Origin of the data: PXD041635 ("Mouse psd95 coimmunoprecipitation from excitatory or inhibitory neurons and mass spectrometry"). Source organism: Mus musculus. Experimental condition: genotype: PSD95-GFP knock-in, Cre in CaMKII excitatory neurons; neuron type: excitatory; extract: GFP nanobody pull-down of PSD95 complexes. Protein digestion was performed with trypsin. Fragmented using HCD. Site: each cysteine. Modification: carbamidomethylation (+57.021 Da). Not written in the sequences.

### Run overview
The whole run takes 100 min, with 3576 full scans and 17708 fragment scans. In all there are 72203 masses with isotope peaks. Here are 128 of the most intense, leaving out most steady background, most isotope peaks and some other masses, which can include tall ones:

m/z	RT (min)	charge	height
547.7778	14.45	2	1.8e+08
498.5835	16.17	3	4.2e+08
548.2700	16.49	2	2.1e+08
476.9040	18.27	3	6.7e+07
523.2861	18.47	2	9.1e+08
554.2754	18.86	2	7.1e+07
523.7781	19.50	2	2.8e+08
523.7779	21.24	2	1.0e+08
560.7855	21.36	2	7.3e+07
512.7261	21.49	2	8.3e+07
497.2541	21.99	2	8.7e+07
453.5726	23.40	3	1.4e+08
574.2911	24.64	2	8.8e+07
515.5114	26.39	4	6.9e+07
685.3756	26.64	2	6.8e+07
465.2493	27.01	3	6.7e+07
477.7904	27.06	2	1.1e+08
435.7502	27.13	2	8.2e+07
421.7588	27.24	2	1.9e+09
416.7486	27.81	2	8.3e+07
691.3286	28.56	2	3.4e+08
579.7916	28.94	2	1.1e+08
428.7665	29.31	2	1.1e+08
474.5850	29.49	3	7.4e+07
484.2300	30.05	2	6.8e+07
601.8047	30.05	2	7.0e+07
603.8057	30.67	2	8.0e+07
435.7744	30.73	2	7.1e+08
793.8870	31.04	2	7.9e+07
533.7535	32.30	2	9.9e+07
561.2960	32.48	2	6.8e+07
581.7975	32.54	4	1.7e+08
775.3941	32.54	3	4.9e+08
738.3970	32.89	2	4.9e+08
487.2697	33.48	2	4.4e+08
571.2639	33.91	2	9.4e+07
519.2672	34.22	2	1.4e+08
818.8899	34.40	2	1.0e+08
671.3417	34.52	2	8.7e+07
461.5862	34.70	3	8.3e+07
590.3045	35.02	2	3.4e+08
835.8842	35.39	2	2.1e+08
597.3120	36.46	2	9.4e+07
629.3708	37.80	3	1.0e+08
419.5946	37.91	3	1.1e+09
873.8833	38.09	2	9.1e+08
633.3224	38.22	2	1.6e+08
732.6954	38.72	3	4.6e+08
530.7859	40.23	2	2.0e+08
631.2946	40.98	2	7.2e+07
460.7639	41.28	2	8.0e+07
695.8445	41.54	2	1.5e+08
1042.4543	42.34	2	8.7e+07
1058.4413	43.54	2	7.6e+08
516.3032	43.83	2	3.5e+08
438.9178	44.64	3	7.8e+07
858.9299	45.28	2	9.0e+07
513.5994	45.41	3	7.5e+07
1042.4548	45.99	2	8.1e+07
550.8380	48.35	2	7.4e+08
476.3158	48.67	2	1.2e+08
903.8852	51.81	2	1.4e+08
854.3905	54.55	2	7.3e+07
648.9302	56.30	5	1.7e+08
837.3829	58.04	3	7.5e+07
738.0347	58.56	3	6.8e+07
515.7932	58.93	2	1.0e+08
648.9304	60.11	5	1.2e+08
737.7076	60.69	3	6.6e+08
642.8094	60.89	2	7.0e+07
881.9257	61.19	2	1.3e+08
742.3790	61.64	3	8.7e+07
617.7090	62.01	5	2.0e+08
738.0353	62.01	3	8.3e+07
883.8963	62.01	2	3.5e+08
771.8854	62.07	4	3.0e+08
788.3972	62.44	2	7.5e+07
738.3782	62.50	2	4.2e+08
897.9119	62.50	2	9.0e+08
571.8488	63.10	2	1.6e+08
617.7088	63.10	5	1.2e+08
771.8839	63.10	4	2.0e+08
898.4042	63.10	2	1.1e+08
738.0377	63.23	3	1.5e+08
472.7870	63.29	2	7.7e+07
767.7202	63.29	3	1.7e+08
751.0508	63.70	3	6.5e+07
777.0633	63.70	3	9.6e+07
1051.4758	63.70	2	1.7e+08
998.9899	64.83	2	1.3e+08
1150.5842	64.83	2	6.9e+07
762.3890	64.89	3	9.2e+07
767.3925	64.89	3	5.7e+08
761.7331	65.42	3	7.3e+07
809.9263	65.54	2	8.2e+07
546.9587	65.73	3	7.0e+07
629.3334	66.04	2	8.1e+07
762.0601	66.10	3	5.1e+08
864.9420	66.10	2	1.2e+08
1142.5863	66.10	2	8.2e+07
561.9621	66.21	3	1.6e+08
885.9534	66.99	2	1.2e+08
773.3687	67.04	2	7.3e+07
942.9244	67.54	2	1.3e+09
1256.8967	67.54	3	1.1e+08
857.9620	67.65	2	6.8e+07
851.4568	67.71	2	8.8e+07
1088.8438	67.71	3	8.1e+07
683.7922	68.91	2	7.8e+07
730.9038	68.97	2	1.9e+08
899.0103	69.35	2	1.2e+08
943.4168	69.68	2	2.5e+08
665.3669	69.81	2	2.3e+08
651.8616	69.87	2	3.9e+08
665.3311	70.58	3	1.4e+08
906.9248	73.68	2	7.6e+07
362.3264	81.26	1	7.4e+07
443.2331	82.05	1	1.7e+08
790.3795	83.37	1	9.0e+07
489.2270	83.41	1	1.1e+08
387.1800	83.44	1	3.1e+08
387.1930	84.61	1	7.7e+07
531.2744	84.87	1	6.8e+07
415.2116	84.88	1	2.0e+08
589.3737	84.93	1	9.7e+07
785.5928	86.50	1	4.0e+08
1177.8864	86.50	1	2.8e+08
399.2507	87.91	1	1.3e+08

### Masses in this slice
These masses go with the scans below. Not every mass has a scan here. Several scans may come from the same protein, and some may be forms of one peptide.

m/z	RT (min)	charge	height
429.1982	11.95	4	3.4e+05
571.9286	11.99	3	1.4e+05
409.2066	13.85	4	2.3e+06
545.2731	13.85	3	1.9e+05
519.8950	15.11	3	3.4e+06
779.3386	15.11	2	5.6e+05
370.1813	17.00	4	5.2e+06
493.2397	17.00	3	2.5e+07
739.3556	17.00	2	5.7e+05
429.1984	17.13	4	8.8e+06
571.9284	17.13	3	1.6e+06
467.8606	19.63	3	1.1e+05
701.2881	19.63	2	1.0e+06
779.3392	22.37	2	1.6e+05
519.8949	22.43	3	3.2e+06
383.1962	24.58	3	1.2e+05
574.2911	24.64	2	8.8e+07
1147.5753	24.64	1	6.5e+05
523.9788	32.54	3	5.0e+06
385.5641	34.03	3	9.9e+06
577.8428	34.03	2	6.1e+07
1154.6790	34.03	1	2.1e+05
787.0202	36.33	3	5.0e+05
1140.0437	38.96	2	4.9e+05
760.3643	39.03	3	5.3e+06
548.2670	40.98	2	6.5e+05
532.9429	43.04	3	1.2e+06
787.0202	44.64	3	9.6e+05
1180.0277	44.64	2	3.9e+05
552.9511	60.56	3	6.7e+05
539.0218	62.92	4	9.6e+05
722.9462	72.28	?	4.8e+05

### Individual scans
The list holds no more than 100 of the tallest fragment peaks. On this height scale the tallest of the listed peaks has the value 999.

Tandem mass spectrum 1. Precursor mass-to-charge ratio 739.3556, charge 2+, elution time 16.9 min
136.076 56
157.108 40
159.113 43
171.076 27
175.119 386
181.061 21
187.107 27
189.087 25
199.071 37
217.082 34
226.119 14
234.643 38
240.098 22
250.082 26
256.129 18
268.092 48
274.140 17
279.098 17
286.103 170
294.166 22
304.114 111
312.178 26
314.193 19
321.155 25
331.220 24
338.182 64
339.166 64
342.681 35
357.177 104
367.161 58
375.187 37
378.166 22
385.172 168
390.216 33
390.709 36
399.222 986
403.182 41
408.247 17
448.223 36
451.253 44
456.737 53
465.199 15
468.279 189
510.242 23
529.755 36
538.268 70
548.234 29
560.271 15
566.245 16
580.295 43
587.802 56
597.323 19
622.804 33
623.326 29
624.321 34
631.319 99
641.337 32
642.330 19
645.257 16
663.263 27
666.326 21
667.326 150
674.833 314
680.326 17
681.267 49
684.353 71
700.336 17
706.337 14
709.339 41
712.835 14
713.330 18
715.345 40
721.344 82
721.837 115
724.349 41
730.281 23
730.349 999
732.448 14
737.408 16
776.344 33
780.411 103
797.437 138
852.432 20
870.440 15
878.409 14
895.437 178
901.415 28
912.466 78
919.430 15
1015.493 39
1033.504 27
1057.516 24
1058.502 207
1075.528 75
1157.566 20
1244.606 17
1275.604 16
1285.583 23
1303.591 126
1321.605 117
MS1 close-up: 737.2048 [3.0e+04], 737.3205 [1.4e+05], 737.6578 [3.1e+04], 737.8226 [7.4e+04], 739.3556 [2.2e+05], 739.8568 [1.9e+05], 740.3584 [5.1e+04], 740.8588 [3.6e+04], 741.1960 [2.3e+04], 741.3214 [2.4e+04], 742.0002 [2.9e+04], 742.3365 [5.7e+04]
First choice: ESSVYDISEHRR (99%)
Source protein: Glutamate receptor ionotropic, NMDA 2B (Grin2b, Q01097)
Marked peaks: y1 = 175.12 | y2 = 331.22 | y3 = 468.28 | y4 = 597.32 | y5 = 684.35 | y6 = 797.44 | y6^2+ = 399.22 | y7 = 912.47 | y7^2+ = 456.74 | y8 = 1075.53 | y8^2+ = 538.27 | y9^2+ = 587.80 | y10^2+ = 631.32 | y11^2+ = 674.83 | b2 = 217.08 | b3 = 304.11 | b4 = 403.18 | b5 = 566.25 | b6 = 681.27 | b11 = 1303.59 | y1-18 = 157.11 | y2-17 = 314.19 | y3-17 = 451.25 | y4-17 = 580.30 | y5-17 = 667.33 | y6-17 = 780.41 | y6-18^2+ = 390.22 | y6-17^2+ = 390.71 | y7-17 = 895.44 | y7-17^2+ = 448.22 | y8-18 = 1057.52 | y8-17 = 1058.50 | y8-17^2+ = 529.76 | y9-17 = 1157.57 | y10-17 = 1244.61 | y10-17^2+ = 622.80 | y11-17^2+ = 666.33 | b2-18 = 199.07 | b3-18 = 286.10 | b4-18 = 385.17 | b5-18 = 548.23 | b6-18 = 663.26 | b7-18 = 776.34 | b11-18 = 1285.58 | a2 = 189.09 | a4 = 375.19 | a11 = 1275.60 | precursor-18^2+ = 730.35 | int SV-28 = 159.11 | int SV = 187.11 | int SSV-18 = 256.13 | int SSV = 274.14 | int YD = 279.10 | int HR = 294.17 | int VYD = 378.17 | int SVYD = 465.20 | int SEHR = 510.24 | imm. Y = 136.08

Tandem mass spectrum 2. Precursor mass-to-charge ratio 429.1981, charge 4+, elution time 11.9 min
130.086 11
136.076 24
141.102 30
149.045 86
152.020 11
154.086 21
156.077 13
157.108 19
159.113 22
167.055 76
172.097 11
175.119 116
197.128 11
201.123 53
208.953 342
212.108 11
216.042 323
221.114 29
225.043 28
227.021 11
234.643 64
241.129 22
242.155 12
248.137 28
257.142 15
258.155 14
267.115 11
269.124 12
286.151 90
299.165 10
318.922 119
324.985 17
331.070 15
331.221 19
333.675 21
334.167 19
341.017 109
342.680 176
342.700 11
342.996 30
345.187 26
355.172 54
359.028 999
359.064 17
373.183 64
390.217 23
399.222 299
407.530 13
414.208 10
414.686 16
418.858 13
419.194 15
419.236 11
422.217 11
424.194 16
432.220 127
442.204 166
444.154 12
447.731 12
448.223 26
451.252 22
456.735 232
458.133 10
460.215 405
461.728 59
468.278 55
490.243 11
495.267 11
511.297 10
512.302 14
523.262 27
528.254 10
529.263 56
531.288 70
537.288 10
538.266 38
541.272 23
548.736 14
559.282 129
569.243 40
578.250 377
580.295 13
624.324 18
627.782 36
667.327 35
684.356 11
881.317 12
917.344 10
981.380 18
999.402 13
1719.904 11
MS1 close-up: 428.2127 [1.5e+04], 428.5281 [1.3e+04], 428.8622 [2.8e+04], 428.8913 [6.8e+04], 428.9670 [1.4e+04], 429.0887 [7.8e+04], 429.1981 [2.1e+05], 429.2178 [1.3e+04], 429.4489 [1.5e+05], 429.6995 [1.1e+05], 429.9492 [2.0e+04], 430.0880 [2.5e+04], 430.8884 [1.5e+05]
Against scan 1, the neutral mass is about 236.07 Da heavier. The peaks in common include that scan's y1, y2, y3, y5, y6^2+ and y7^2+. Shifted by that mass: scan 1's b6 to 917.34 (b7 here).
First choice: RESSVY(ph)DISEHRR (95%)
Source protein: Glutamate receptor ionotropic, NMDA 2B (Grin2b, Q01097)
Marked peaks: y1 = 175.12 | y2 = 331.22 | y3 = 468.28 | y3^2+ = 234.64 | y4^2+ = 299.17 | y5 = 684.36 | y5^2+ = 342.68 | y6^2+ = 399.22 | y7^2+ = 456.74 | y8^2+ = 578.25 | y9^2+ = 627.78 | y9^3+ = 418.86 | b2 = 286.15 | b3 = 373.18 | b4 = 460.22 | b5 = 559.28 | b7 = 917.34 | y1-18 = 157.11 | y3-17 = 451.25 | y4-17 = 580.30 | y5-17 = 667.33 | y5-18^2+ = 333.68 | y5-17^2+ = 334.17 | y6-18^2+ = 390.22 | y7-18^2+ = 447.73 | y7-17^2+ = 448.22 | y8-18^2+ = 569.24 | b2-17 = 269.12 | b3-18 = 355.17 | b4-18 = 442.20 | b5-18 = 541.27 | a2 = 258.16 | a3 = 345.19 | a4 = 432.22 | a5 = 531.29 | int IS = 201.12 | int Y(ph)D-28 = 331.07 | int Y(ph)D = 359.06 | int VY(ph)D = 458.13 | imm. Y = 136.08 | imm. Y(ph) = 216.04 | y9^3+ isotope = 419.19

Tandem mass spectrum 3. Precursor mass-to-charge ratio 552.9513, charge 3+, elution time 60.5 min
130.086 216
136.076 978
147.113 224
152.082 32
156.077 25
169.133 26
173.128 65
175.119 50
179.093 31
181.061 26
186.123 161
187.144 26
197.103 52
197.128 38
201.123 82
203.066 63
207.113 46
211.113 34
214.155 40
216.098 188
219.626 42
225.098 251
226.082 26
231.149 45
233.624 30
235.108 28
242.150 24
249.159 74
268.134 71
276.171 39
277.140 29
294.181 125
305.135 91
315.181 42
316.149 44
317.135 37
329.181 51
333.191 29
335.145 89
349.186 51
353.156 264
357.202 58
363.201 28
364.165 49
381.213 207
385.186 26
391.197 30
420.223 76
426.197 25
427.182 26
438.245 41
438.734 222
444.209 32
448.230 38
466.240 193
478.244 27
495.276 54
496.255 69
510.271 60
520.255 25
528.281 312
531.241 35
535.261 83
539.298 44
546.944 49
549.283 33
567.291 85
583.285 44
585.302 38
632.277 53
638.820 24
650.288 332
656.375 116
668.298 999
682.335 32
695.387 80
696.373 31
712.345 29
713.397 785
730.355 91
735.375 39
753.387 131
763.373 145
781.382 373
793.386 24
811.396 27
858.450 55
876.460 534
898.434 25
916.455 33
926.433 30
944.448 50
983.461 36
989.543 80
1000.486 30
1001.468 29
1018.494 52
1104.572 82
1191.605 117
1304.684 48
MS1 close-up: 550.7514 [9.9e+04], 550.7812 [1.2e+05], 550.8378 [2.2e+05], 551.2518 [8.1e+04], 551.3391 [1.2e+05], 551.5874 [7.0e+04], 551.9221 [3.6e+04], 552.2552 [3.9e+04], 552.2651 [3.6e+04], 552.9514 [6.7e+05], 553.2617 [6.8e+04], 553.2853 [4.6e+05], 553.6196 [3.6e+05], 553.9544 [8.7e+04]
First choice: HSQLSDLYGKFSFK (99%)
Source protein: Glutamate receptor ionotropic, NMDA 2B (Grin2b, Q01097)
Marked peaks: y1 = 147.11 | y2 = 294.18 | y3 = 381.21 | y4 = 528.28 | y5 = 656.38 | y6 = 713.40 | y6^2+ = 357.20 | y7 = 876.46 | y7^2+ = 438.73 | y8 = 989.54 | y8^2+ = 495.28 | y9 = 1104.57 | y10 = 1191.61 | y11 = 1304.68 | b2 = 225.10 | b3 = 353.16 | b4 = 466.24 | b4^2+ = 233.62 | b5^2+ = 277.14 | b6 = 668.30 | b7 = 781.38 | b7^2+ = 391.20 | b8 = 944.45 | b9 = 1001.47 | b11^2+ = 638.82 | b12^2+ = 682.34 | y1-17 = 130.09 | y2-18 = 276.17 | y3-18 = 363.20 | y4-18 = 510.27 | y6-18 = 695.39 | y6-17 = 696.37 | y7-18 = 858.45 | b3-18 = 335.15 | b4-18 = 448.23 | b5-18 = 535.26 | b5-18^2+ = 268.13 | b6-18 = 650.29 | b7-18 = 763.37 | b8-18 = 926.43 | b9-18 = 983.46 | a2 = 197.10 | a4 = 438.25 | a7 = 753.39 | a8 = 916.46 | precursor-18^3+ = 546.94 | int LS-28 = 173.13 | int GK = 186.12 | int LS = 201.12 | int SD = 203.07 | int FS-28 = 207.11 | int QL-28 = 214.16 | int SQ = 216.10 | int FS = 235.11 | int QL = 242.15 | int LSD = 316.15 | int SQL = 329.18 | int GKF = 333.19 | int YGK = 349.19 | int GKFS = 420.22 | int QLSD = 444.21 | int YGKF = 496.26 | imm. Y = 136.08

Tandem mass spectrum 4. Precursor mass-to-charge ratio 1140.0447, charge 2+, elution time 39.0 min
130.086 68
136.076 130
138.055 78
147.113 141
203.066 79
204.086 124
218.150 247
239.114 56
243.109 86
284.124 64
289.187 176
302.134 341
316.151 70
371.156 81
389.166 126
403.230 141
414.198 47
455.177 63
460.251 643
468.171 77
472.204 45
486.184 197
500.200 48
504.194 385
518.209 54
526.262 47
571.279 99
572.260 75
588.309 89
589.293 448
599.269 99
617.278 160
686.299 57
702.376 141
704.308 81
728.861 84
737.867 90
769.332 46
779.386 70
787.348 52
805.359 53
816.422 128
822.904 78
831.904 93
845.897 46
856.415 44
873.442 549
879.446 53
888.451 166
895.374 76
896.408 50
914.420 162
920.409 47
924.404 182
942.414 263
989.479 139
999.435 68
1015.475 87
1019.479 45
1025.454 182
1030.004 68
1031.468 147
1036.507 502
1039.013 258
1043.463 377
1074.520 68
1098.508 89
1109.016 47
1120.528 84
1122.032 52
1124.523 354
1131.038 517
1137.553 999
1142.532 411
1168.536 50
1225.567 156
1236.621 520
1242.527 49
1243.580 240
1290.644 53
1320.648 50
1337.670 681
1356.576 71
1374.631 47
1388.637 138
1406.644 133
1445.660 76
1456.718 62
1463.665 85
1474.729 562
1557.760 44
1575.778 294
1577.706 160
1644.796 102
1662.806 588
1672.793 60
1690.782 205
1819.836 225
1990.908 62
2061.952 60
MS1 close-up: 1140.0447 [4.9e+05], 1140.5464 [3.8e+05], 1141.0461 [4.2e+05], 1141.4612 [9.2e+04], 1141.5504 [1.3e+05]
First choice: SDVSDISTHTVTYGNIEGNAAK (99%)
Source protein: Glutamate receptor ionotropic, NMDA 2B (Grin2b, Q01097)
Marked peaks: y1 = 147.11 | y2 = 218.15 | y3 = 289.19 | y4 = 403.23 | y5 = 460.25 | y6 = 589.29 | y7 = 702.38 | y8 = 816.42 | y9 = 873.44 | y10 = 1036.51 | y11 = 1137.55 | y12 = 1236.62 | y13 = 1337.67 | y14 = 1474.73 | y14^2+ = 737.87 | y15 = 1575.78 | y16 = 1662.81 | y16^2+ = 831.90 | y17^2+ = 888.45 | y19^2+ = 989.48 | y20^2+ = 1039.01 | b2 = 203.07 | b3 = 302.13 | b4 = 389.17 | b5 = 504.19 | b6 = 617.28 | b7 = 704.31 | b8 = 805.36 | b9 = 942.41 | b10 = 1043.46 | b11 = 1142.53 | b12 = 1243.58 | b13 = 1406.64 | b14 = 1463.67 | b15 = 1577.71 | b16 = 1690.78 | b16^2+ = 845.90 | b17 = 1819.84 | b19 = 1990.91 | b20 = 2061.95 | b20^2+ = 1031.47 | y1-17 = 130.09 | y6-18 = 571.28 | y9-17 = 856.42 | y10-17 = 1019.48 | y11-17 = 1120.53 | y13-17 = 1320.65 | y14-18 = 1456.72 | y14-18^2+ = 728.86 | y15-18 = 1557.76 | y15-18^2+ = 779.39 | y16-18 = 1644.80 | y16-18^2+ = 822.90 | y17-18^2+ = 879.45 | y20-18^2+ = 1030.00 | b3-18 = 284.12 | b4-18 = 371.16 | b5-18 = 486.18 | b6-18 = 599.27 | b7-18 = 686.30 | b8-18 = 787.35 | b9-18 = 924.40 | b10-18 = 1025.45 | b11-18 = 1124.52 | b12-18 = 1225.57 | b13-18 = 1388.64 | b14-18 = 1445.66 | b16-18 = 1672.79 | a9 = 914.42 | a10 = 1015.48 | precursor-18^2+ = 1131.04 | int TH = 239.11 | int GNA = 243.11 | int SDI = 316.15 | int GNIE = 414.20 | imm. Y = 136.08

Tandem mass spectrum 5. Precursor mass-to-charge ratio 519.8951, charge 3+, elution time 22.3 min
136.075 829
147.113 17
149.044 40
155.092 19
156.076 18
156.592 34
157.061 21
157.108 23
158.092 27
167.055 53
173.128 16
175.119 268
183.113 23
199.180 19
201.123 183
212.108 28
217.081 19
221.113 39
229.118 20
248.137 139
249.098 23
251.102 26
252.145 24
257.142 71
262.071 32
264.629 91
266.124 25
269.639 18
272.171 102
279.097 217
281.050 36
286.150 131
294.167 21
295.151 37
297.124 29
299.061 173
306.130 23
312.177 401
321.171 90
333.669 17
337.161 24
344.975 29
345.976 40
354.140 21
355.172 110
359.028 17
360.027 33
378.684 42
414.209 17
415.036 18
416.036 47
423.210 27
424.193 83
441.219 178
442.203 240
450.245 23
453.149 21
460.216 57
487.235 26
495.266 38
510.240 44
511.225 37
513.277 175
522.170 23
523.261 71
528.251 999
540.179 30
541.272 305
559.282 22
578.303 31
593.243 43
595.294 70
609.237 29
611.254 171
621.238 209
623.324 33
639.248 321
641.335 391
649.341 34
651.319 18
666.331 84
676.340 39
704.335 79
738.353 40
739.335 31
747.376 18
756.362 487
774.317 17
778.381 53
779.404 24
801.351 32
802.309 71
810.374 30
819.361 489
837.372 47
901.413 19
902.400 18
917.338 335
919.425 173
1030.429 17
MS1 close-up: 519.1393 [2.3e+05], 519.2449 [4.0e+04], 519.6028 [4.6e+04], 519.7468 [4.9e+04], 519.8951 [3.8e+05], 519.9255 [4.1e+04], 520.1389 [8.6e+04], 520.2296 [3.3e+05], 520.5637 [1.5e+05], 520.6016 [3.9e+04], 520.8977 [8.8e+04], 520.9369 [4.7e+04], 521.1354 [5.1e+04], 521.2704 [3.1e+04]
Against scan 2, the neutral mass is about 156.10 Da lighter. Shared peaks include scan 2's b2, b7 and y1. Shifted by that mass, divided by the ion's charge: scan 2's y3 to 312.18 (y2 here), y3^2+ to 156.59 (y2^2+ here), y4^2+ to 221.11 (y3^2+ here), y5 to 528.25 (y4 here), y5^2+ to 264.63 (y4^2+ here).
First choice: RES(ph)SVYDISEHR (95%)
Source protein: Glutamate receptor ionotropic, NMDA 2B (Grin2b, Q01097)
Marked peaks: y1 = 175.12 | y2 = 312.18 | y2^2+ = 156.59 | y3 = 441.22 | y3^2+ = 221.11 | y4 = 528.25 | y4^2+ = 264.63 | y5 = 641.34 | y5^2+ = 321.17 | y6 = 756.36 | y6^2+ = 378.68 | y7 = 919.43 | y7^2+ = 460.22 | b2 = 286.15 | b3 = 453.15 | b4 = 540.18 | b5 = 639.25 | b6 = 802.31 | b7 = 917.34 | b8 = 1030.43 | y1-18 = 157.11 | y1-17 = 158.09 | y2-18 = 294.17 | y2-17 = 295.15 | y3-18 = 423.21 | y3-17 = 424.19 | y3-18^2+ = 212.11 | y4-18 = 510.24 | y4-17 = 511.23 | y5-18 = 623.32 | y6-18 = 738.35 | y6-17 = 739.34 | y7-18 = 901.41 | y7-17 = 902.40 | b3-98 = 355.17 | b4-98 = 442.20 | b4-18 = 522.17 | b5-98 = 541.27 | b5-18 = 621.24 | b6-98 = 704.34 | b7-98 = 819.36 | a5 = 611.25 | a6 = 774.32 | precursor-98^3+ = 487.24 | int IS-28 = 173.13 | int IS-18 = 183.11 | int IS = 201.12 | int SE = 217.08 | int DI = 229.12 | int YD-28 = 251.10 | int YD = 279.10 | int SEH = 354.14 | imm. Y = 136.08

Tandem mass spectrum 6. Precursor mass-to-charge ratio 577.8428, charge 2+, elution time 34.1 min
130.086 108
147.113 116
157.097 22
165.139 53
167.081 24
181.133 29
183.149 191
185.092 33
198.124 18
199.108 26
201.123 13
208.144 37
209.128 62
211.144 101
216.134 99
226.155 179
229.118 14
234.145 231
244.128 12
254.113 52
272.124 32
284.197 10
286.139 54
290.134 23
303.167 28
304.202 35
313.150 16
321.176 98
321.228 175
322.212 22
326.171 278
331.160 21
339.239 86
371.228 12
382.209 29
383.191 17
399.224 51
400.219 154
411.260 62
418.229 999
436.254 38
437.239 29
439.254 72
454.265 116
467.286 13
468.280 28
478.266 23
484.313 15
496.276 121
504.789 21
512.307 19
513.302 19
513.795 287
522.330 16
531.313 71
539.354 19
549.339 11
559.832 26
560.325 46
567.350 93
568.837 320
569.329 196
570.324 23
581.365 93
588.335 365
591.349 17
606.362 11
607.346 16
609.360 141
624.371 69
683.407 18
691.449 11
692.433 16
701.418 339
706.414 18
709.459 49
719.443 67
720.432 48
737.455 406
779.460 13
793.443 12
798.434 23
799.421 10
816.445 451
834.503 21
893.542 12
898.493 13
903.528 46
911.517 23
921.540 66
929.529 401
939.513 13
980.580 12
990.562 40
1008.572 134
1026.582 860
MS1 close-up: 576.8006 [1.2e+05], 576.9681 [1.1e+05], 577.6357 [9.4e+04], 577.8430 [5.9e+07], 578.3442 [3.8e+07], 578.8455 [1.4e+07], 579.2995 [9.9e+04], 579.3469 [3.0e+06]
First choice: KPLDIGLPSSK (99%)
Source protein: Glutamate receptor ionotropic, NMDA 2B (Grin2b, Q01097)
Marked peaks: y1 = 147.11 | y2 = 234.15 | y3 = 321.18 | y4 = 418.23 | y5 = 531.31 | y6 = 588.34 | y7 = 701.42 | y8 = 816.45 | y9 = 929.53 | y10 = 1026.58 | y10^2+ = 513.80 | b2 = 226.16 | b3 = 339.24 | b4 = 454.27 | b5 = 567.35 | b6 = 624.37 | b7 = 737.46 | b8 = 834.50 | b9 = 921.54 | b10 = 1008.57 | b10^2+ = 504.79 | y1-17 = 130.09 | y2-18 = 216.13 | y3-18 = 303.17 | y4-18 = 400.22 | y5-18 = 513.30 | y6-18 = 570.32 | y7-18 = 683.41 | y8-18 = 798.43 | y8-17 = 799.42 | y9-18 = 911.52 | b2-18 = 208.14 | b2-17 = 209.13 | b3-18 = 321.23 | b3-17 = 322.21 | b4-18 = 436.25 | b4-17 = 437.24 | b5-18 = 549.34 | b6-18 = 606.36 | b6-17 = 607.35 | b7-18 = 719.44 | b7-17 = 720.43 | b9-18 = 903.53 | b10-18 = 990.56 | b10-17^2+ = 496.28 | a5 = 539.35 | a7 = 709.46 | a9 = 893.54 | a10 = 980.58 | precursor-18^2+ = 568.84 | precursor-17^2+ = 569.33 | int PS-28 = 157.10 | int PS-18 = 167.08 | int PL-28 = 183.15 | int PS = 185.09 | int LD-28 = 201.12 | int PL = 211.14 | int LD = 229.12 | int PSS-18 = 254.11 | int PSS = 272.12 | int IGL = 284.20 | int DIG = 286.14 | int PLD = 326.17 | int LDIG = 399.22 | int PLDI = 439.25 | int PLDIGL = 609.36

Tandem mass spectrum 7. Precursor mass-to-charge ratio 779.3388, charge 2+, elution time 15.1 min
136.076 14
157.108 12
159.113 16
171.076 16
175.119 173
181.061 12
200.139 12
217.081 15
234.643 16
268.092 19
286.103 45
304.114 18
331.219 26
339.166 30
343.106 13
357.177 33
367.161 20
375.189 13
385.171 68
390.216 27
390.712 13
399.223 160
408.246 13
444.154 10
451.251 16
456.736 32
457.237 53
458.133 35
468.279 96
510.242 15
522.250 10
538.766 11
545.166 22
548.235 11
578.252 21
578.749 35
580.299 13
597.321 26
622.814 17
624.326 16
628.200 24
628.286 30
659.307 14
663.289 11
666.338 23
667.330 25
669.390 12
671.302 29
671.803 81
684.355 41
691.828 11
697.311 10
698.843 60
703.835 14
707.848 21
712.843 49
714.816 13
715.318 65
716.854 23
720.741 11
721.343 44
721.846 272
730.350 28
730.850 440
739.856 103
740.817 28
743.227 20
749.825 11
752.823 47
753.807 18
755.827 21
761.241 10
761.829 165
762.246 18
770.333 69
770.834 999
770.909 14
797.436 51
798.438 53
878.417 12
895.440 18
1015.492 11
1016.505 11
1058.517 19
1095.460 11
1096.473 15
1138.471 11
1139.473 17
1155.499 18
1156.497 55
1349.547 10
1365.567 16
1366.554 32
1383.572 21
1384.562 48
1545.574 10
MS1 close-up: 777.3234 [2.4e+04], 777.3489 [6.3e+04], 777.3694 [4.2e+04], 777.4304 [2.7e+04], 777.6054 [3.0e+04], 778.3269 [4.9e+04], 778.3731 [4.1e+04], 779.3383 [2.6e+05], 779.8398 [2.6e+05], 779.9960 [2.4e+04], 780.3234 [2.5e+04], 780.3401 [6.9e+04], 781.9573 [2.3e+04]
Compared with scan 1, the neutral mass is about 79.97 Da heavier. Shared peaks include that scan's y1, y2, y3, y4, y5, y6, y6^2+ and y7^2+. Shifted by that mass, divided by the ion's charge: that scan's b6 to 761.24, b11 to 1383.57, y8 to 1155.50, y8^2+ to 578.25, y10^2+ to 671.30.
First choice: ESSVY(ph)DISEHRR (99%)
Source protein: Glutamate receptor ionotropic, NMDA 2B (Grin2b, Q01097)
Marked peaks: y1 = 175.12 | y2 = 331.22 | y3 = 468.28 | y4 = 597.32 | y5 = 684.36 | y6 = 797.44 | y6^2+ = 399.22 | y7^2+ = 456.74 | y8 = 1155.50 | y8^2+ = 578.25 | y10^2+ = 671.30 | y11^2+ = 714.82 | b2 = 217.08 | b3 = 304.11 | b6 = 761.24 | b11 = 1383.57 | y1-18 = 157.11 | y3-17 = 451.25 | y4-17 = 580.30 | y5-18 = 666.34 | y5-17 = 667.33 | y6-18^2+ = 390.22 | y6-17^2+ = 390.71 | y7-17 = 895.44 | y8-17 = 1138.47 | b3-18 = 286.10 | b4-18 = 385.17 | b5-18 = 628.20 | b6-18 = 743.23 | precursor-98^2+ = 730.35 | precursor-18^2+ = 770.33 | int VY(ph) = 343.11 | int VY(ph)D = 458.13 | int SEHR = 510.24 | int SVY(ph)D = 545.17 | imm. Y = 136.08

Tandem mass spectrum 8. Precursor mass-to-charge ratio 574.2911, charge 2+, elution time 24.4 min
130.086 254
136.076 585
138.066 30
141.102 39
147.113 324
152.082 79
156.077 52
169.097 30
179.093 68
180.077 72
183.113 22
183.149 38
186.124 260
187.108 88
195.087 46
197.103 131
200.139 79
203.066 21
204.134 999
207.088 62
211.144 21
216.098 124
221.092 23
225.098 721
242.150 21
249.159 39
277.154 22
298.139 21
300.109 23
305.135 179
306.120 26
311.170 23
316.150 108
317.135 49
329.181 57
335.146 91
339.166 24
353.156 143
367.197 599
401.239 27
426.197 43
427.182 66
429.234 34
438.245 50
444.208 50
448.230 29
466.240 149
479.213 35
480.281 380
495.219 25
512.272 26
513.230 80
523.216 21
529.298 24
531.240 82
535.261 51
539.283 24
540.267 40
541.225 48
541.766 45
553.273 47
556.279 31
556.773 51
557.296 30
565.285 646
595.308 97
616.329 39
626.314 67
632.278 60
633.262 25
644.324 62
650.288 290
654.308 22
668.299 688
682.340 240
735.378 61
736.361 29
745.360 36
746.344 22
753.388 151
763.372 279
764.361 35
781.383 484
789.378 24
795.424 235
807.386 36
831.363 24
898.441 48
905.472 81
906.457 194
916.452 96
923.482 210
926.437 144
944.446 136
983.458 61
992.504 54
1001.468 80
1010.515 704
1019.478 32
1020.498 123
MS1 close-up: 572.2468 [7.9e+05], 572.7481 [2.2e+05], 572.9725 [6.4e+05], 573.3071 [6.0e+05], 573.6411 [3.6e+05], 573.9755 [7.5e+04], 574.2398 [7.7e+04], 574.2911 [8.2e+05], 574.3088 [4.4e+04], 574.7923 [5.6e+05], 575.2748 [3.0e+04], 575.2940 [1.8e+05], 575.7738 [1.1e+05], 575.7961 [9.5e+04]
Relative to scan 3, this peptide measures about 509.26 Da lighter. The peaks in common include scan 3's b2, b3, b4, b6, b7, b8, b9 and y1. Moved by the same mass: scan 3's y6 to 204.13 (y2 here), y7 to 367.20 (y3 here), y8 to 480.28 (y4 here), y9 to 595.31 (y5 here), y10 to 682.34 (y6 here).
First choice: HSQLSDLYGK (99%)
Source protein: Glutamate receptor ionotropic, NMDA 2B (Grin2b, Q01097)
Marked peaks: y1 = 147.11 | y2 = 204.13 | y3 = 367.20 | y4 = 480.28 | y5 = 595.31 | y6 = 682.34 | y7 = 795.42 | y8 = 923.48 | y9 = 1010.52 | b2 = 225.10 | b3 = 353.16 | b4 = 466.24 | b5 = 553.27 | b6 = 668.30 | b7 = 781.38 | b8 = 944.45 | b9 = 1001.47 | y1-17 = 130.09 | y2-18 = 186.12 | y2-17 = 187.11 | y8-18 = 905.47 | y8-17 = 906.46 | y9-18 = 992.50 | b2-18 = 207.09 | b3-18 = 335.15 | b4-18 = 448.23 | b5-18 = 535.26 | b6-18 = 650.29 | b7-18 = 763.37 | b7-17 = 764.36 | b8-18 = 926.44 | b9-18 = 983.46 | a2 = 197.10 | a4 = 438.25 | a7 = 753.39 | a8 = 916.45 | precursor-18^2+ = 565.29 | int SD = 203.07 | int SQ = 216.10 | int YG = 221.09 | int QL = 242.15 | int LY-28 = 249.16 | int LY = 277.15 | int LSD-18 = 298.14 | int SQL-18 = 311.17 | int LSD = 316.15 | int SQL = 329.18 | int LSDL = 429.23 | int QLSD = 444.21 | int SDLY = 479.21 | imm. Y = 136.08

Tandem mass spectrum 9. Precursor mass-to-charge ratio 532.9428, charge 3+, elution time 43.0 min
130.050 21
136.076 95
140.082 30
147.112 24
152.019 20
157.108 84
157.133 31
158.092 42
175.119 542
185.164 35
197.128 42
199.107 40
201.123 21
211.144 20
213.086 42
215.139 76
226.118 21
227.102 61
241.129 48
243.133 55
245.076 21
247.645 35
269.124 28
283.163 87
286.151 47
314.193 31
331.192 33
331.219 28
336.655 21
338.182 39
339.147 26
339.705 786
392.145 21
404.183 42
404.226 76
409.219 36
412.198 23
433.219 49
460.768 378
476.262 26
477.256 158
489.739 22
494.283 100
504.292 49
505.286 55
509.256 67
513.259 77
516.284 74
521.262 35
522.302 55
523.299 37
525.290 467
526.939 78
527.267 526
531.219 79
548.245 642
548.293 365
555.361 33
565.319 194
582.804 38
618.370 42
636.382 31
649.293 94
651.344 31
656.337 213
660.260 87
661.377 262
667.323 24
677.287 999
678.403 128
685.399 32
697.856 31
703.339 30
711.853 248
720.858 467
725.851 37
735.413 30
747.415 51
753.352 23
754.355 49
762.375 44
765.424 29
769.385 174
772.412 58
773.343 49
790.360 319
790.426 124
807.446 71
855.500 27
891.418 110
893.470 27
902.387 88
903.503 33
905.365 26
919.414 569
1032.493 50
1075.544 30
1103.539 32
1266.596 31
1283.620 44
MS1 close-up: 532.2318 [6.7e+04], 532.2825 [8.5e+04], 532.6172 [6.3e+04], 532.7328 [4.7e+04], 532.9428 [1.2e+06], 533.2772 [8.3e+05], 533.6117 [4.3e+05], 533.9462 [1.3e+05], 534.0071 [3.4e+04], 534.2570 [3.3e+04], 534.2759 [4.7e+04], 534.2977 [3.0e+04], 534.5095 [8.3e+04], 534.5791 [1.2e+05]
First choice: REFDEIELAYRR (99%)
Source protein: Glutamate receptor ionotropic, NMDA 2B (Grin2b, Q01097)
Marked peaks: y1 = 175.12 | y2 = 331.22 | y3 = 494.28 | y3^2+ = 247.65 | y4 = 565.32 | y4^2+ = 283.16 | y5 = 678.40 | y5^2+ = 339.71 | y6 = 807.45 | y6^2+ = 404.23 | y7^2+ = 460.77 | y8^2+ = 525.29 | y9^2+ = 582.80 | y10^2+ = 656.34 | y11^2+ = 720.86 | b2 = 286.15 | b3 = 433.22 | b4 = 548.25 | b5 = 677.29 | b5^2+ = 339.15 | b7 = 919.41 | b8 = 1032.49 | b9 = 1103.54 | b10 = 1266.60 | b11^2+ = 711.85 | y1-18 = 157.11 | y1-17 = 158.09 | y2-17 = 314.19 | y3-17 = 477.26 | y4-17 = 548.29 | y5-17 = 661.38 | y5-17^2+ = 331.19 | y6-17 = 790.43 | y7-17 = 903.50 | y8-18^2+ = 516.28 | b2-17 = 269.12 | b4-17 = 531.22 | b5-17 = 660.26 | b6-17 = 773.34 | b7-17 = 902.39 | b11-17^2+ = 703.34 | a5 = 649.29 | a7 = 891.42 | a9 = 1075.54 | precursor-18^3+ = 526.94 | precursor-17^3+ = 527.27 | int EI-28 = 215.14 | int EI = 243.13 | int DE = 245.08 | int EFD = 392.15 | int LAYR = 504.29 | imm. Y = 136.08

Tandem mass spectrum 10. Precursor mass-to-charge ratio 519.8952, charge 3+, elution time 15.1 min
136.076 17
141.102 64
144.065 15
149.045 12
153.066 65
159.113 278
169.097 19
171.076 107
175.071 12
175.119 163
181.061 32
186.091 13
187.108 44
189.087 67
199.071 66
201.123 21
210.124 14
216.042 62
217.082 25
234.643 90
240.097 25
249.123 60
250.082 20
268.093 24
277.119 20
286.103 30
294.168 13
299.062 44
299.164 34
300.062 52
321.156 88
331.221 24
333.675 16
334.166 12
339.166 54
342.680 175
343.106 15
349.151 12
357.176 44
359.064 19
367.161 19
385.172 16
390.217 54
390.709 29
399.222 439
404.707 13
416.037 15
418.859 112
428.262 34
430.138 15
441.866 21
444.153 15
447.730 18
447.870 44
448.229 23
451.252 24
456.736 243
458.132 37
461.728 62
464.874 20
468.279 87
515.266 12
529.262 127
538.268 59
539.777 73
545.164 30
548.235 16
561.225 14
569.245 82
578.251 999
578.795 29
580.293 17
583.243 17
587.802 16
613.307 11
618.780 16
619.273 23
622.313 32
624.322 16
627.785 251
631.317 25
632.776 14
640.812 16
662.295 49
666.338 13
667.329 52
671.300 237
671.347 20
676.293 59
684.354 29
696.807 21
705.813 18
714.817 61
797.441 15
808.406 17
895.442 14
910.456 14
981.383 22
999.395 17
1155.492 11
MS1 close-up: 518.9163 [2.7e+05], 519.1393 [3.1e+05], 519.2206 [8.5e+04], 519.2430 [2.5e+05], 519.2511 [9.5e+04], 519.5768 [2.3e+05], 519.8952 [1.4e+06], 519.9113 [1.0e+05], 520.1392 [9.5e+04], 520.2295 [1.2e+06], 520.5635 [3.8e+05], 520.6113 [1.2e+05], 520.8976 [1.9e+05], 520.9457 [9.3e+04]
The same neutral mass as scan 7, at another charge and at about the same time. Recurring here: scan 7's y5, y6, y6^2+, y7^2+, y8, y8^2+, y10^2+ and y11^2+.
First choice: ESSVY(ph)DISEHRR (65%); alternatively ESS(ph)VYDISEHRR (5%)
Same sequence; the site is what is uncertain.
Source protein: Glutamate receptor ionotropic, NMDA 2B (Grin2b, Q01097), if the peptide is right
Marked peaks, taking the likeliest candidate: y1 = 175.12 | y2 = 331.22 | y3 = 468.28 | y3^2+ = 234.64 | y4^2+ = 299.16 | y5 = 684.35 | y5^2+ = 342.68 | y6 = 797.44 | y6^2+ = 399.22 | y7^2+ = 456.74 | y8 = 1155.49 | y8^2+ = 578.25 | y9^2+ = 627.79 | y9^3+ = 418.86 | y10^2+ = 671.30 | y10^3+ = 447.87 | y11^2+ = 714.82 | b2 = 217.08 | y3-17 = 451.25 | y4-17 = 580.29 | y5-18 = 666.34 | y5-17 = 667.33 | y5-18^2+ = 333.68 | y5-17^2+ = 334.17 | y6-18^2+ = 390.22 | y6-17^2+ = 390.71 | y7-17 = 895.44 | y7-18^2+ = 447.73 | y8-18^2+ = 569.25 | y9-18^2+ = 618.78 | y9-17^2+ = 619.27 | y10-18^2+ = 662.30 | y11-18^2+ = 705.81 | b2-18 = 199.07 | b3-18 = 286.10 | b4-18 = 385.17 | a2 = 189.09 | int SV-28 = 159.11 | int SV-18 = 169.10 | int SS = 175.07 | int SV = 187.11 | int IS = 201.12 | int HR = 294.17 | int VY(ph) = 343.11 | int Y(ph)D = 359.06 | int SVY(ph) = 430.14 | int VY(ph)D = 458.13 | int SVY(ph)D = 545.16 | imm. Y = 136.08 | imm. Y(ph) = 216.04

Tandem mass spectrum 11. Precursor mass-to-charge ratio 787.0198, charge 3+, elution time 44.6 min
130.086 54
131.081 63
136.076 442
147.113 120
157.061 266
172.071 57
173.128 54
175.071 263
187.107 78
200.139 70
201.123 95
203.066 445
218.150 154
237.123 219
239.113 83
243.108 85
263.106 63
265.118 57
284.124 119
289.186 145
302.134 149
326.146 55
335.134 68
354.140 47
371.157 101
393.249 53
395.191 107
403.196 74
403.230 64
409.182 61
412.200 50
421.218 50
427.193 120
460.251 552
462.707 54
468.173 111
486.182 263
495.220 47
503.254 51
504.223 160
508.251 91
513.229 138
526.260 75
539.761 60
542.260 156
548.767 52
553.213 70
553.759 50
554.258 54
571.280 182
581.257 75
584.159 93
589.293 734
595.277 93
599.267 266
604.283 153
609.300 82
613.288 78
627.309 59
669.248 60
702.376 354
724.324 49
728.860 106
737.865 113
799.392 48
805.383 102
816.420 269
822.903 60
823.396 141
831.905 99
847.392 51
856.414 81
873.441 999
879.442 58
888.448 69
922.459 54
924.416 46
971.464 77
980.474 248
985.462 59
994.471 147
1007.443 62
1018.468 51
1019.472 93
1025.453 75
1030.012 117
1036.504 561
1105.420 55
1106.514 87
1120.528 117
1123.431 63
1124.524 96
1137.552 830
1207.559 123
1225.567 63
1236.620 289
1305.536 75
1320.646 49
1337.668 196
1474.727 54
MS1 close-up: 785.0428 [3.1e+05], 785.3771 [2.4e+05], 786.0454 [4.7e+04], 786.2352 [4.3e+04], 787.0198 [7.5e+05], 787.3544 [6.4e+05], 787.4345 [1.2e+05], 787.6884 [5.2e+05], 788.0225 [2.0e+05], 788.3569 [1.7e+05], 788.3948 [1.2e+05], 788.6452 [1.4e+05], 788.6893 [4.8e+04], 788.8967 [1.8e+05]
Against scan 4, the neutral mass is about 79.96 Da heavier. The peaks in common include scan 4's y10, y11, y12, y13, y14, y14^2+, y16^2+ and y17^2+. Moved by the same mass: that scan's b5 to 584.16, b10 to 1123.43.
First choice: SDVS(ph)DISTHTVTYGNIEGNAAK (90%)
Source protein: Glutamate receptor ionotropic, NMDA 2B (Grin2b, Q01097)
Marked peaks: y1 = 147.11 | y2 = 218.15 | y3 = 289.19 | y4 = 403.23 | y5 = 460.25 | y6 = 589.29 | y7 = 702.38 | y8 = 816.42 | y9 = 873.44 | y10 = 1036.50 | y11 = 1137.55 | y12 = 1236.62 | y13 = 1337.67 | y14 = 1474.73 | y14^2+ = 737.87 | y16^2+ = 831.91 | y17^2+ = 888.45 | b2 = 203.07 | b3 = 302.13 | b5 = 584.16 | b10 = 1123.43 | y1-17 = 130.09 | y2-18 = 200.14 | y2-17 = 201.12 | y6-18 = 571.28 | y8-17 = 799.39 | y9-17 = 856.41 | y10-17 = 1019.47 | y11-17 = 1120.53 | y13-17 = 1320.65 | y14-18^2+ = 728.86 | y16-18^2+ = 822.90 | y16-17^2+ = 823.40 | y17-18^2+ = 879.44 | y19-98^2+ = 980.47 | y20-98^2+ = 1030.01 | b3-18 = 284.12 | b4-98 = 371.16 | b5-98 = 486.18 | b6-98 = 599.27 | b9-98^2+ = 462.71 | b10-98 = 1025.45 | b10-18 = 1105.42 | b10-98^2+ = 513.23 | b10-18^2+ = 553.21 | b11-98 = 1124.52 | b12-98 = 1225.57 | b12-18 = 1305.54 | b12-98^2+ = 613.29 | a2 = 175.07 | int GN = 172.07 | int TY-28 = 237.12 | int TH = 239.11 | int GNA = 243.11 | int TY = 265.12 | int STH = 326.15 | int YGN = 335.13 | int STHT = 427.19 | imm. Y = 136.08

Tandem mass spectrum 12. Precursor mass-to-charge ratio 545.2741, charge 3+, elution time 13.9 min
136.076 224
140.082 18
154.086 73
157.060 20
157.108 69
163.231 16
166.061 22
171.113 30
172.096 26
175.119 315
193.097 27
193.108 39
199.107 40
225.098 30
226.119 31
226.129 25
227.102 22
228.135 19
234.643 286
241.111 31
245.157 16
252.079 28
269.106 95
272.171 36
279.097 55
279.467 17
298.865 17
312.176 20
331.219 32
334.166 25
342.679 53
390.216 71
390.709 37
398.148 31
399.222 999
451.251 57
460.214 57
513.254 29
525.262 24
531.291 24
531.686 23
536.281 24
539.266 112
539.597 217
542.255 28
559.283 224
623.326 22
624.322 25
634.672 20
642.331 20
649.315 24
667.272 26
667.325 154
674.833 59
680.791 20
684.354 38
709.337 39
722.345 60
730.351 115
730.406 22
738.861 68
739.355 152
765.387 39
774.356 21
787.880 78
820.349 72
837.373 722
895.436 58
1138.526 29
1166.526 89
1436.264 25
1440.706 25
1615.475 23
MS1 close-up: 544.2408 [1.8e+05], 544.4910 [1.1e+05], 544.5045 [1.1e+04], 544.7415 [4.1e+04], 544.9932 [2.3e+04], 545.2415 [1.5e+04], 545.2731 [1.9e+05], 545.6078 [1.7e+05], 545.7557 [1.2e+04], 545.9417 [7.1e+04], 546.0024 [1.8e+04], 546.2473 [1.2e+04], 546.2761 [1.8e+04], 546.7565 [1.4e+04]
Relative to scan 2, this peptide measures about 79.96 Da lighter. Shared peaks include that scan's b4, b5, y1, y2, y3^2+, y5, y5^2+ and y6^2+. Shifted by that mass: that scan's b7 to 837.37.
First choice: RESSVYDISEHRR (99%)
Source protein: Glutamate receptor ionotropic, NMDA 2B (Grin2b, Q01097)
Marked peaks: y1 = 175.12 | y2 = 331.22 | y3^2+ = 234.64 | y5 = 684.35 | y5^2+ = 342.68 | y6^2+ = 399.22 | y11^2+ = 674.83 | y12^2+ = 739.36 | b4 = 460.21 | b5 = 559.28 | b6 = 722.35 | b7 = 837.37 | b10 = 1166.53 | b12^2+ = 730.35 | y1-18 = 157.11 | y3-17 = 451.25 | y3-17^2+ = 226.13 | y5-17 = 667.33 | y5-17^2+ = 334.17 | y6-18^2+ = 390.22 | y6-17^2+ = 390.71 | y7-17 = 895.44 | b5-17 = 542.26 | b7-17 = 820.35 | a5 = 531.29 | precursor-18^3+ = 539.27 | precursor-17^3+ = 539.60 | int YD = 279.10 | imm. Y = 136.08

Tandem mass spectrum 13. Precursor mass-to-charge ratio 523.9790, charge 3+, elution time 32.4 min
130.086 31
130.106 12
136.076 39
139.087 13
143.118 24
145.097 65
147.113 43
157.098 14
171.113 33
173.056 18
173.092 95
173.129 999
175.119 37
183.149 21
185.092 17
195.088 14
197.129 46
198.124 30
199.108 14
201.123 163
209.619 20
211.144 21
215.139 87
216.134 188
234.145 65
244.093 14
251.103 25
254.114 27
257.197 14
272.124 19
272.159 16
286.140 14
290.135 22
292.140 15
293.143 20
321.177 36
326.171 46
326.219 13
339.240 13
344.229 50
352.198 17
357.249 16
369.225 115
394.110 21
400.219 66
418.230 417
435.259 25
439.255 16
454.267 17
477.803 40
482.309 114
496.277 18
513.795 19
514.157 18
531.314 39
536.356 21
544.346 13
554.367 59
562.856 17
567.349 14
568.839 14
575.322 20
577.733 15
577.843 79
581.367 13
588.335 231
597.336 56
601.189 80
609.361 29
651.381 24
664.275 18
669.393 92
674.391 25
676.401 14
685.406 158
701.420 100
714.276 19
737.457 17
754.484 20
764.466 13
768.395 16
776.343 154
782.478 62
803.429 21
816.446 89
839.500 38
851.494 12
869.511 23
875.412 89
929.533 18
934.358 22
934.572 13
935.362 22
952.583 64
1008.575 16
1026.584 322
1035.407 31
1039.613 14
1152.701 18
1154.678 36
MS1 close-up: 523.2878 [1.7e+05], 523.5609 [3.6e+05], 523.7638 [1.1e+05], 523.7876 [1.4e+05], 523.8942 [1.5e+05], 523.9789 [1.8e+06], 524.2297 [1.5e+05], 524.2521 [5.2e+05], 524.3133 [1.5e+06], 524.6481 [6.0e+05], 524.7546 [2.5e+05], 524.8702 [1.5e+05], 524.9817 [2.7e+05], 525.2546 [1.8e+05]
Compared with scan 6, this peptide measures about 415.24 Da heavier. Shared peaks include scan 6's y4, y5, y6, y7, y8, y9, y10 and y10^2+. Moved by the same mass: that scan's b3 to 754.48 (b7 here), b4 to 869.51 (b8 here), b6 to 1039.61 (b10 here), b7 to 1152.70 (b11 here).
First choice: SISKKPLDIGLPSSK (99%)
Source protein: Glutamate receptor ionotropic, NMDA 2B (Grin2b, Q01097)
Marked peaks: y1 = 147.11 | y2 = 234.15 | y3 = 321.18 | y4 = 418.23 | y4^2+ = 209.62 | y5 = 531.31 | y6 = 588.34 | y7 = 701.42 | y8 = 816.45 | y9 = 929.53 | y10 = 1026.58 | y10^2+ = 513.80 | y11 = 1154.68 | y11^2+ = 577.84 | y13^2+ = 685.41 | b2 = 201.12 | b5 = 544.35 | b7 = 754.48 | b8 = 869.51 | b8^2+ = 435.26 | b10 = 1039.61 | b11 = 1152.70 | y1-17 = 130.09 | y2-18 = 216.13 | y4-18 = 400.22 | y10-18 = 1008.58 | y11-18^2+ = 568.84 | y13-18^2+ = 676.40 | b7-17 = 737.46 | b8-18 = 851.49 | a2 = 173.13 | int IG-28 = 143.12 | int PS-28 = 157.10 | int IG = 171.11 | int PL-28 = 183.15 | int PS = 185.09 | int PL = 211.14 | int PSS-18 = 254.11 | int KK = 257.20 | int PSS = 272.12 | int DIG = 286.14 | int PLD = 326.17 | int SKK-18 = 326.22 | int KPL = 339.24 | int SKK = 344.23 | int PLDI = 439.26 | int KPLD = 454.27 | int PLDIG = 496.28 | int PLDIGL = 609.36

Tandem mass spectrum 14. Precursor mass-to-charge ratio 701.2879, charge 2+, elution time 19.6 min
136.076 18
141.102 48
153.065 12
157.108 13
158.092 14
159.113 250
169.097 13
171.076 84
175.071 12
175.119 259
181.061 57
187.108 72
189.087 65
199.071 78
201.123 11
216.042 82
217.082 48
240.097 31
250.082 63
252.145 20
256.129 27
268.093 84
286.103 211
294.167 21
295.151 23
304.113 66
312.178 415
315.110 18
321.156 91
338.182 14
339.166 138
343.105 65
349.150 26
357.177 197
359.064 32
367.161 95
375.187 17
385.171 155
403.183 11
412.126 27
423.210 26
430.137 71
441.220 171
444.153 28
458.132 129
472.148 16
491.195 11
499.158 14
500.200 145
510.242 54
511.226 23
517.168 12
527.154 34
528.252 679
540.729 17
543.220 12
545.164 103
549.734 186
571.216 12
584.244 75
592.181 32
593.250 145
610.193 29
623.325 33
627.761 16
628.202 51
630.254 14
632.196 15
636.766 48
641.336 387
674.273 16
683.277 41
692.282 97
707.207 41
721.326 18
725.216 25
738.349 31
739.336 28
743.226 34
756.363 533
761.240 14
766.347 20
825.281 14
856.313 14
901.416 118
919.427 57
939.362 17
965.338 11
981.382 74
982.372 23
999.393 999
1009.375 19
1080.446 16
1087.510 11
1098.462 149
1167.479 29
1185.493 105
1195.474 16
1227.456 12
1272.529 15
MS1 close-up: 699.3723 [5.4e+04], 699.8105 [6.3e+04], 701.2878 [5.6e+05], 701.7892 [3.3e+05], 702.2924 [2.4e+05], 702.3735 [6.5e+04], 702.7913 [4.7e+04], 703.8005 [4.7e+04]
Compared with scan 7, the neutral mass is about 156.10 Da lighter. Recurring here: scan 7's b2, b3, b6 and y1. Moved by the same mass: scan 7's b11 to 1227.46 (b10 here), y3 to 312.18 (y2 here), y4 to 441.22 (y3 here), y5 to 528.25 (y4 here), y6 to 641.34 (y5 here).
First choice: ESSVY(ph)DISEHR (99%)
Source protein: Glutamate receptor ionotropic, NMDA 2B (Grin2b, Q01097)
Marked peaks: y1 = 175.12 | y2 = 312.18 | y3 = 441.22 | y4 = 528.25 | y5 = 641.34 | y6 = 756.36 | y7 = 999.39 | y7^2+ = 500.20 | y8 = 1098.46 | y8^2+ = 549.73 | y9 = 1185.49 | y9^2+ = 593.25 | y10 = 1272.53 | y10^2+ = 636.77 | b2 = 217.08 | b3 = 304.11 | b4 = 403.18 | b6 = 761.24 | b10 = 1227.46 | y1-18 = 157.11 | y1-17 = 158.09 | y2-18 = 294.17 | y2-17 = 295.15 | y3-18 = 423.21 | y4-18 = 510.24 | y4-17 = 511.23 | y5-18 = 623.33 | y6-18 = 738.35 | y6-17 = 739.34 | y7-18 = 981.38 | y7-17 = 982.37 | y7-18^2+ = 491.20 | y8-18 = 1080.45 | y8-18^2+ = 540.73 | y9-18 = 1167.48 | y9-18^2+ = 584.24 | y10-18^2+ = 627.76 | b2-18 = 199.07 | b3-18 = 286.10 | b4-18 = 385.17 | b5-18 = 628.20 | b6-18 = 743.23 | b7-18 = 856.31 | a2 = 189.09 | a4 = 375.19 | precursor-18^2+ = 692.28 | int SV-28 = 159.11 | int SV-18 = 169.10 | int SS = 175.07 | int SV = 187.11 | int IS = 201.12 | int VY(ph)-28 = 315.11 | int VY(ph) = 343.11 | int Y(ph)D = 359.06 | int SVY(ph)-18 = 412.13 | int SVY(ph) = 430.14 | int VY(ph)D = 458.13 | int Y(ph)DI = 472.15 | int SSVY(ph) = 517.17 | int SVY(ph)D = 545.16 | int VY(ph)DI = 571.22 | imm. Y = 136.08 | imm. Y(ph) = 216.04

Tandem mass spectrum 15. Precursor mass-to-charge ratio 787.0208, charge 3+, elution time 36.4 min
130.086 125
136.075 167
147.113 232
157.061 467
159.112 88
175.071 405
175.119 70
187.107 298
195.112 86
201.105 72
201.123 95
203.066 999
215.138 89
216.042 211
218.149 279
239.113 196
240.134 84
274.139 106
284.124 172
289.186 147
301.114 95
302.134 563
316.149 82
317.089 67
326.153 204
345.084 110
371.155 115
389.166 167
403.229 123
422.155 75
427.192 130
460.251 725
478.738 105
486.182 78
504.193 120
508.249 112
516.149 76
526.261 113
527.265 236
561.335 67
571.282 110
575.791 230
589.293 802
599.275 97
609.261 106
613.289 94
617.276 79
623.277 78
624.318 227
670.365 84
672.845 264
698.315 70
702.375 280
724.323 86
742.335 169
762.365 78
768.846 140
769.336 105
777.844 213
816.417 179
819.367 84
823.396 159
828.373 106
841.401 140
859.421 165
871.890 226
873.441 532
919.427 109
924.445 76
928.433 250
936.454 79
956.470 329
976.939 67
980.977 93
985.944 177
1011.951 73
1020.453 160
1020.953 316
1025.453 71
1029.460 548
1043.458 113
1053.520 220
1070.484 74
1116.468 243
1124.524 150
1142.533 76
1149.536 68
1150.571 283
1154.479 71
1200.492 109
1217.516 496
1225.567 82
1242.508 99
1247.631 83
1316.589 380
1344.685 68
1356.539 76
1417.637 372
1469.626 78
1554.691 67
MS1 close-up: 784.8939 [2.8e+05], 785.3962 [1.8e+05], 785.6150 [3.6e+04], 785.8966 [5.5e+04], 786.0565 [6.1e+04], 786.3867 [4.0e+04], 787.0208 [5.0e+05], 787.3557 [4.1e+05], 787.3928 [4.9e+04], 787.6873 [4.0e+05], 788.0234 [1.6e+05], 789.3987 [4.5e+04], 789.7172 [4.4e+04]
The same precursor as scan 11, but 8 min earlier. A modification may sit on another residue here, which would move the fragments between the two sites. The peaks in common include that scan's y2, y3, y4, y5, y6, y7, y8 and y9.
First choice: SDVSDISTHTVTY(ph)GNIEGNAAK (99%)
Source protein: Glutamate receptor ionotropic, NMDA 2B (Grin2b, Q01097)
Marked peaks: y1 = 147.11 | y2 = 218.15 | y3 = 289.19 | y4 = 403.23 | y5 = 460.25 | y6 = 589.29 | y7 = 702.38 | y8 = 816.42 | y9 = 873.44 | y10 = 1116.47 | y11 = 1217.52 | y11^2+ = 609.26 | y12 = 1316.59 | y13 = 1417.64 | y14 = 1554.69 | y14^2+ = 777.84 | y15^2+ = 828.37 | y16^2+ = 871.89 | y17^2+ = 928.43 | y18^2+ = 985.94 | y19^2+ = 1029.46 | b2 = 203.07 | b3 = 302.13 | b4 = 389.17 | b5 = 504.19 | b6 = 617.28 | b10 = 1043.46 | b11 = 1142.53 | y1-17 = 130.09 | y2-17 = 201.12 | y6-18 = 571.28 | y11-17 = 1200.49 | y14-18^2+ = 768.85 | y14-17^2+ = 769.34 | y15-18^2+ = 819.37 | y17-18^2+ = 919.43 | y18-18^2+ = 976.94 | y19-18^2+ = 1020.45 | y19-17^2+ = 1020.95 | y20-17^2+ = 1070.48 | b3-18 = 284.12 | b4-18 = 371.16 | b5-18 = 486.18 | b10-18 = 1025.45 | b11-18 = 1124.52 | b12-18 = 1225.57 | b12-18^2+ = 613.29 | a2 = 175.07 | a3 = 274.14 | int VS-28 = 159.11 | int VS = 187.11 | int TH = 239.11 | int EGN = 301.11 | int SDI = 316.15 | int TY(ph)-28 = 317.09 | int TY(ph) = 345.08 | int STHT = 427.19 | int TY(ph)GN = 516.15 | imm. Y = 136.08 | imm. Y(ph) = 216.04

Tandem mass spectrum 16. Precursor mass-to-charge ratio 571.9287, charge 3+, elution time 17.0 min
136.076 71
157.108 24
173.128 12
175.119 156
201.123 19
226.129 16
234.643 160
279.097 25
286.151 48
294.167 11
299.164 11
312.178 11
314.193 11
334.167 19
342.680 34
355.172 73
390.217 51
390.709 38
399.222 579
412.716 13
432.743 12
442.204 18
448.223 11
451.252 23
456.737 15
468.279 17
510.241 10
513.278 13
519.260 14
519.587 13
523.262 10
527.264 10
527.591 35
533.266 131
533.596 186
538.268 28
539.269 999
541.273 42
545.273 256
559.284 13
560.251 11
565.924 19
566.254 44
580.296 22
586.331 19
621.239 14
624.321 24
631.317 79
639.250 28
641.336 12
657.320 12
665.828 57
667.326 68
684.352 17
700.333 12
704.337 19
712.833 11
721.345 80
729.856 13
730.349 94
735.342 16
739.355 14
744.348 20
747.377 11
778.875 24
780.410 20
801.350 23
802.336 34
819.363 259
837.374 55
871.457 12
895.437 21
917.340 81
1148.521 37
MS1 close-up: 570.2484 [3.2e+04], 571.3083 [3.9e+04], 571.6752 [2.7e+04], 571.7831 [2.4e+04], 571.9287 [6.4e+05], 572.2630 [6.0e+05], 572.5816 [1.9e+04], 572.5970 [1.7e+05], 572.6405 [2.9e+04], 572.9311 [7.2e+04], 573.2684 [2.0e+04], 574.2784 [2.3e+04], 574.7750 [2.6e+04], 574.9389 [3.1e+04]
Same neutral mass as scan 2, at another charge, but 5 min later. A modification may sit on another residue here, which would move the fragments between the two sites. Recurring here: that scan's y1, y3, y3^2+, y4^2+, y5, y5^2+, y6^2+ and y7^2+.
First choice: RES(ph)SVYDISEHRR (99%)
Source protein: Glutamate receptor ionotropic, NMDA 2B (Grin2b, Q01097)
Marked peaks: y1 = 175.12 | y3 = 468.28 | y3^2+ = 234.64 | y4^2+ = 299.16 | y5 = 684.35 | y5^2+ = 342.68 | y6^2+ = 399.22 | y7^2+ = 456.74 | y8^2+ = 538.27 | y10^2+ = 631.32 | b2 = 286.15 | b5 = 639.25 | b7 = 917.34 | y1-18 = 157.11 | y2-17 = 314.19 | y3-17 = 451.25 | y3-17^2+ = 226.13 | y4-17 = 580.30 | y5-17 = 667.33 | y5-17^2+ = 334.17 | y6-17 = 780.41 | y6-18^2+ = 390.22 | y6-17^2+ = 390.71 | y7-17 = 895.44 | y7-17^2+ = 448.22 | y11-98^2+ = 665.83 | y12-98^2+ = 730.35 | b3-98 = 355.17 | b4-98 = 442.20 | b5-98 = 541.27 | b5-18 = 621.24 | b6-98 = 704.34 | b7-98 = 819.36 | b9-98^2+ = 510.24 | b10-98 = 1148.52 | b12-98^2+ = 721.35 | precursor-98^3+ = 539.27 | precursor-18^3+ = 565.92 | precursor-17^3+ = 566.25 | int IS-28 = 173.13 | int IS = 201.12 | int YD = 279.10 | int HR = 294.17 | imm. Y = 136.08

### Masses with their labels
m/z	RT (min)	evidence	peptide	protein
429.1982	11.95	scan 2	RESSVY(ph)DISEHRR	Grin2b
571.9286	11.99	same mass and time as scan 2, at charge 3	RESSVY(ph)DISEHRR	Grin2b
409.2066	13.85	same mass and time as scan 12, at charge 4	RESSVYDISEHRR	Grin2b
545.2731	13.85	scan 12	RESSVYDISEHRR	Grin2b
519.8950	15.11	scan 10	ESSVY(ph)DISEHRR (uncertain)	Grin2b, if the peptide is right
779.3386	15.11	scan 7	ESSVY(ph)DISEHRR	Grin2b
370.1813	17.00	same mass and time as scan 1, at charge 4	ESSVYDISEHRR	Grin2b
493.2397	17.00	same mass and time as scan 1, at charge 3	ESSVYDISEHRR	Grin2b
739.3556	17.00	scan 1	ESSVYDISEHRR	Grin2b
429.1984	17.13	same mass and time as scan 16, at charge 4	RES(ph)SVYDISEHRR	Grin2b
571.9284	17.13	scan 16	RES(ph)SVYDISEHRR	Grin2b
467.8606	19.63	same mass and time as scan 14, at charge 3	ESSVY(ph)DISEHR	Grin2b
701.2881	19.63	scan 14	ESSVY(ph)DISEHR	Grin2b
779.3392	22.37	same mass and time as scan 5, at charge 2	RES(ph)SVYDISEHR	Grin2b
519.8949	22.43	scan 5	RES(ph)SVYDISEHR	Grin2b
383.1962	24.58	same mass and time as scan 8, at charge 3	HSQLSDLYGK	Grin2b
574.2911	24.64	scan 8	HSQLSDLYGK	Grin2b
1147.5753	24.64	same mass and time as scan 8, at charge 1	HSQLSDLYGK	Grin2b
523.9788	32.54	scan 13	SISKKPLDIGLPSSK	Grin2b
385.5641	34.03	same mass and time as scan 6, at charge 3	KPLDIGLPSSK	Grin2b
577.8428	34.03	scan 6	KPLDIGLPSSK	Grin2b
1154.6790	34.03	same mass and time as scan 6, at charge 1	KPLDIGLPSSK	Grin2b
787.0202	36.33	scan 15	SDVSDISTHTVTY(ph)GNIEGNAAK	Grin2b
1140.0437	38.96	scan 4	SDVSDISTHTVTYGNIEGNAAK	Grin2b
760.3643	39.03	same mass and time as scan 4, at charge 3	SDVSDISTHTVTYGNIEGNAAK	Grin2b
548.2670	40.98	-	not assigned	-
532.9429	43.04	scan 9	REFDEIELAYRR	Grin2b
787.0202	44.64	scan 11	SDVS(ph)DISTHTVTYGNIEGNAAK	Grin2b
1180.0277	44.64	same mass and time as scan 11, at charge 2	SDVS(ph)DISTHTVTYGNIEGNAAK	Grin2b
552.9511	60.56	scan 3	HSQLSDLYGKFSFK	Grin2b
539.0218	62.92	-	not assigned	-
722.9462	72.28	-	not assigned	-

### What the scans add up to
- Scans 1, 2, 3, 4, 5, 6, 7, 8, 9, 11, 12, 13, 14, 15 and 16: 10 peptides of Glutamate receptor ionotropic, NMDA 2B (Grin2b, Q01097). These scans cover residues 927-939, 1017-1045, 1058-1079 and 1100-1111 of its 1482 residues. Scan 10 may belong here too.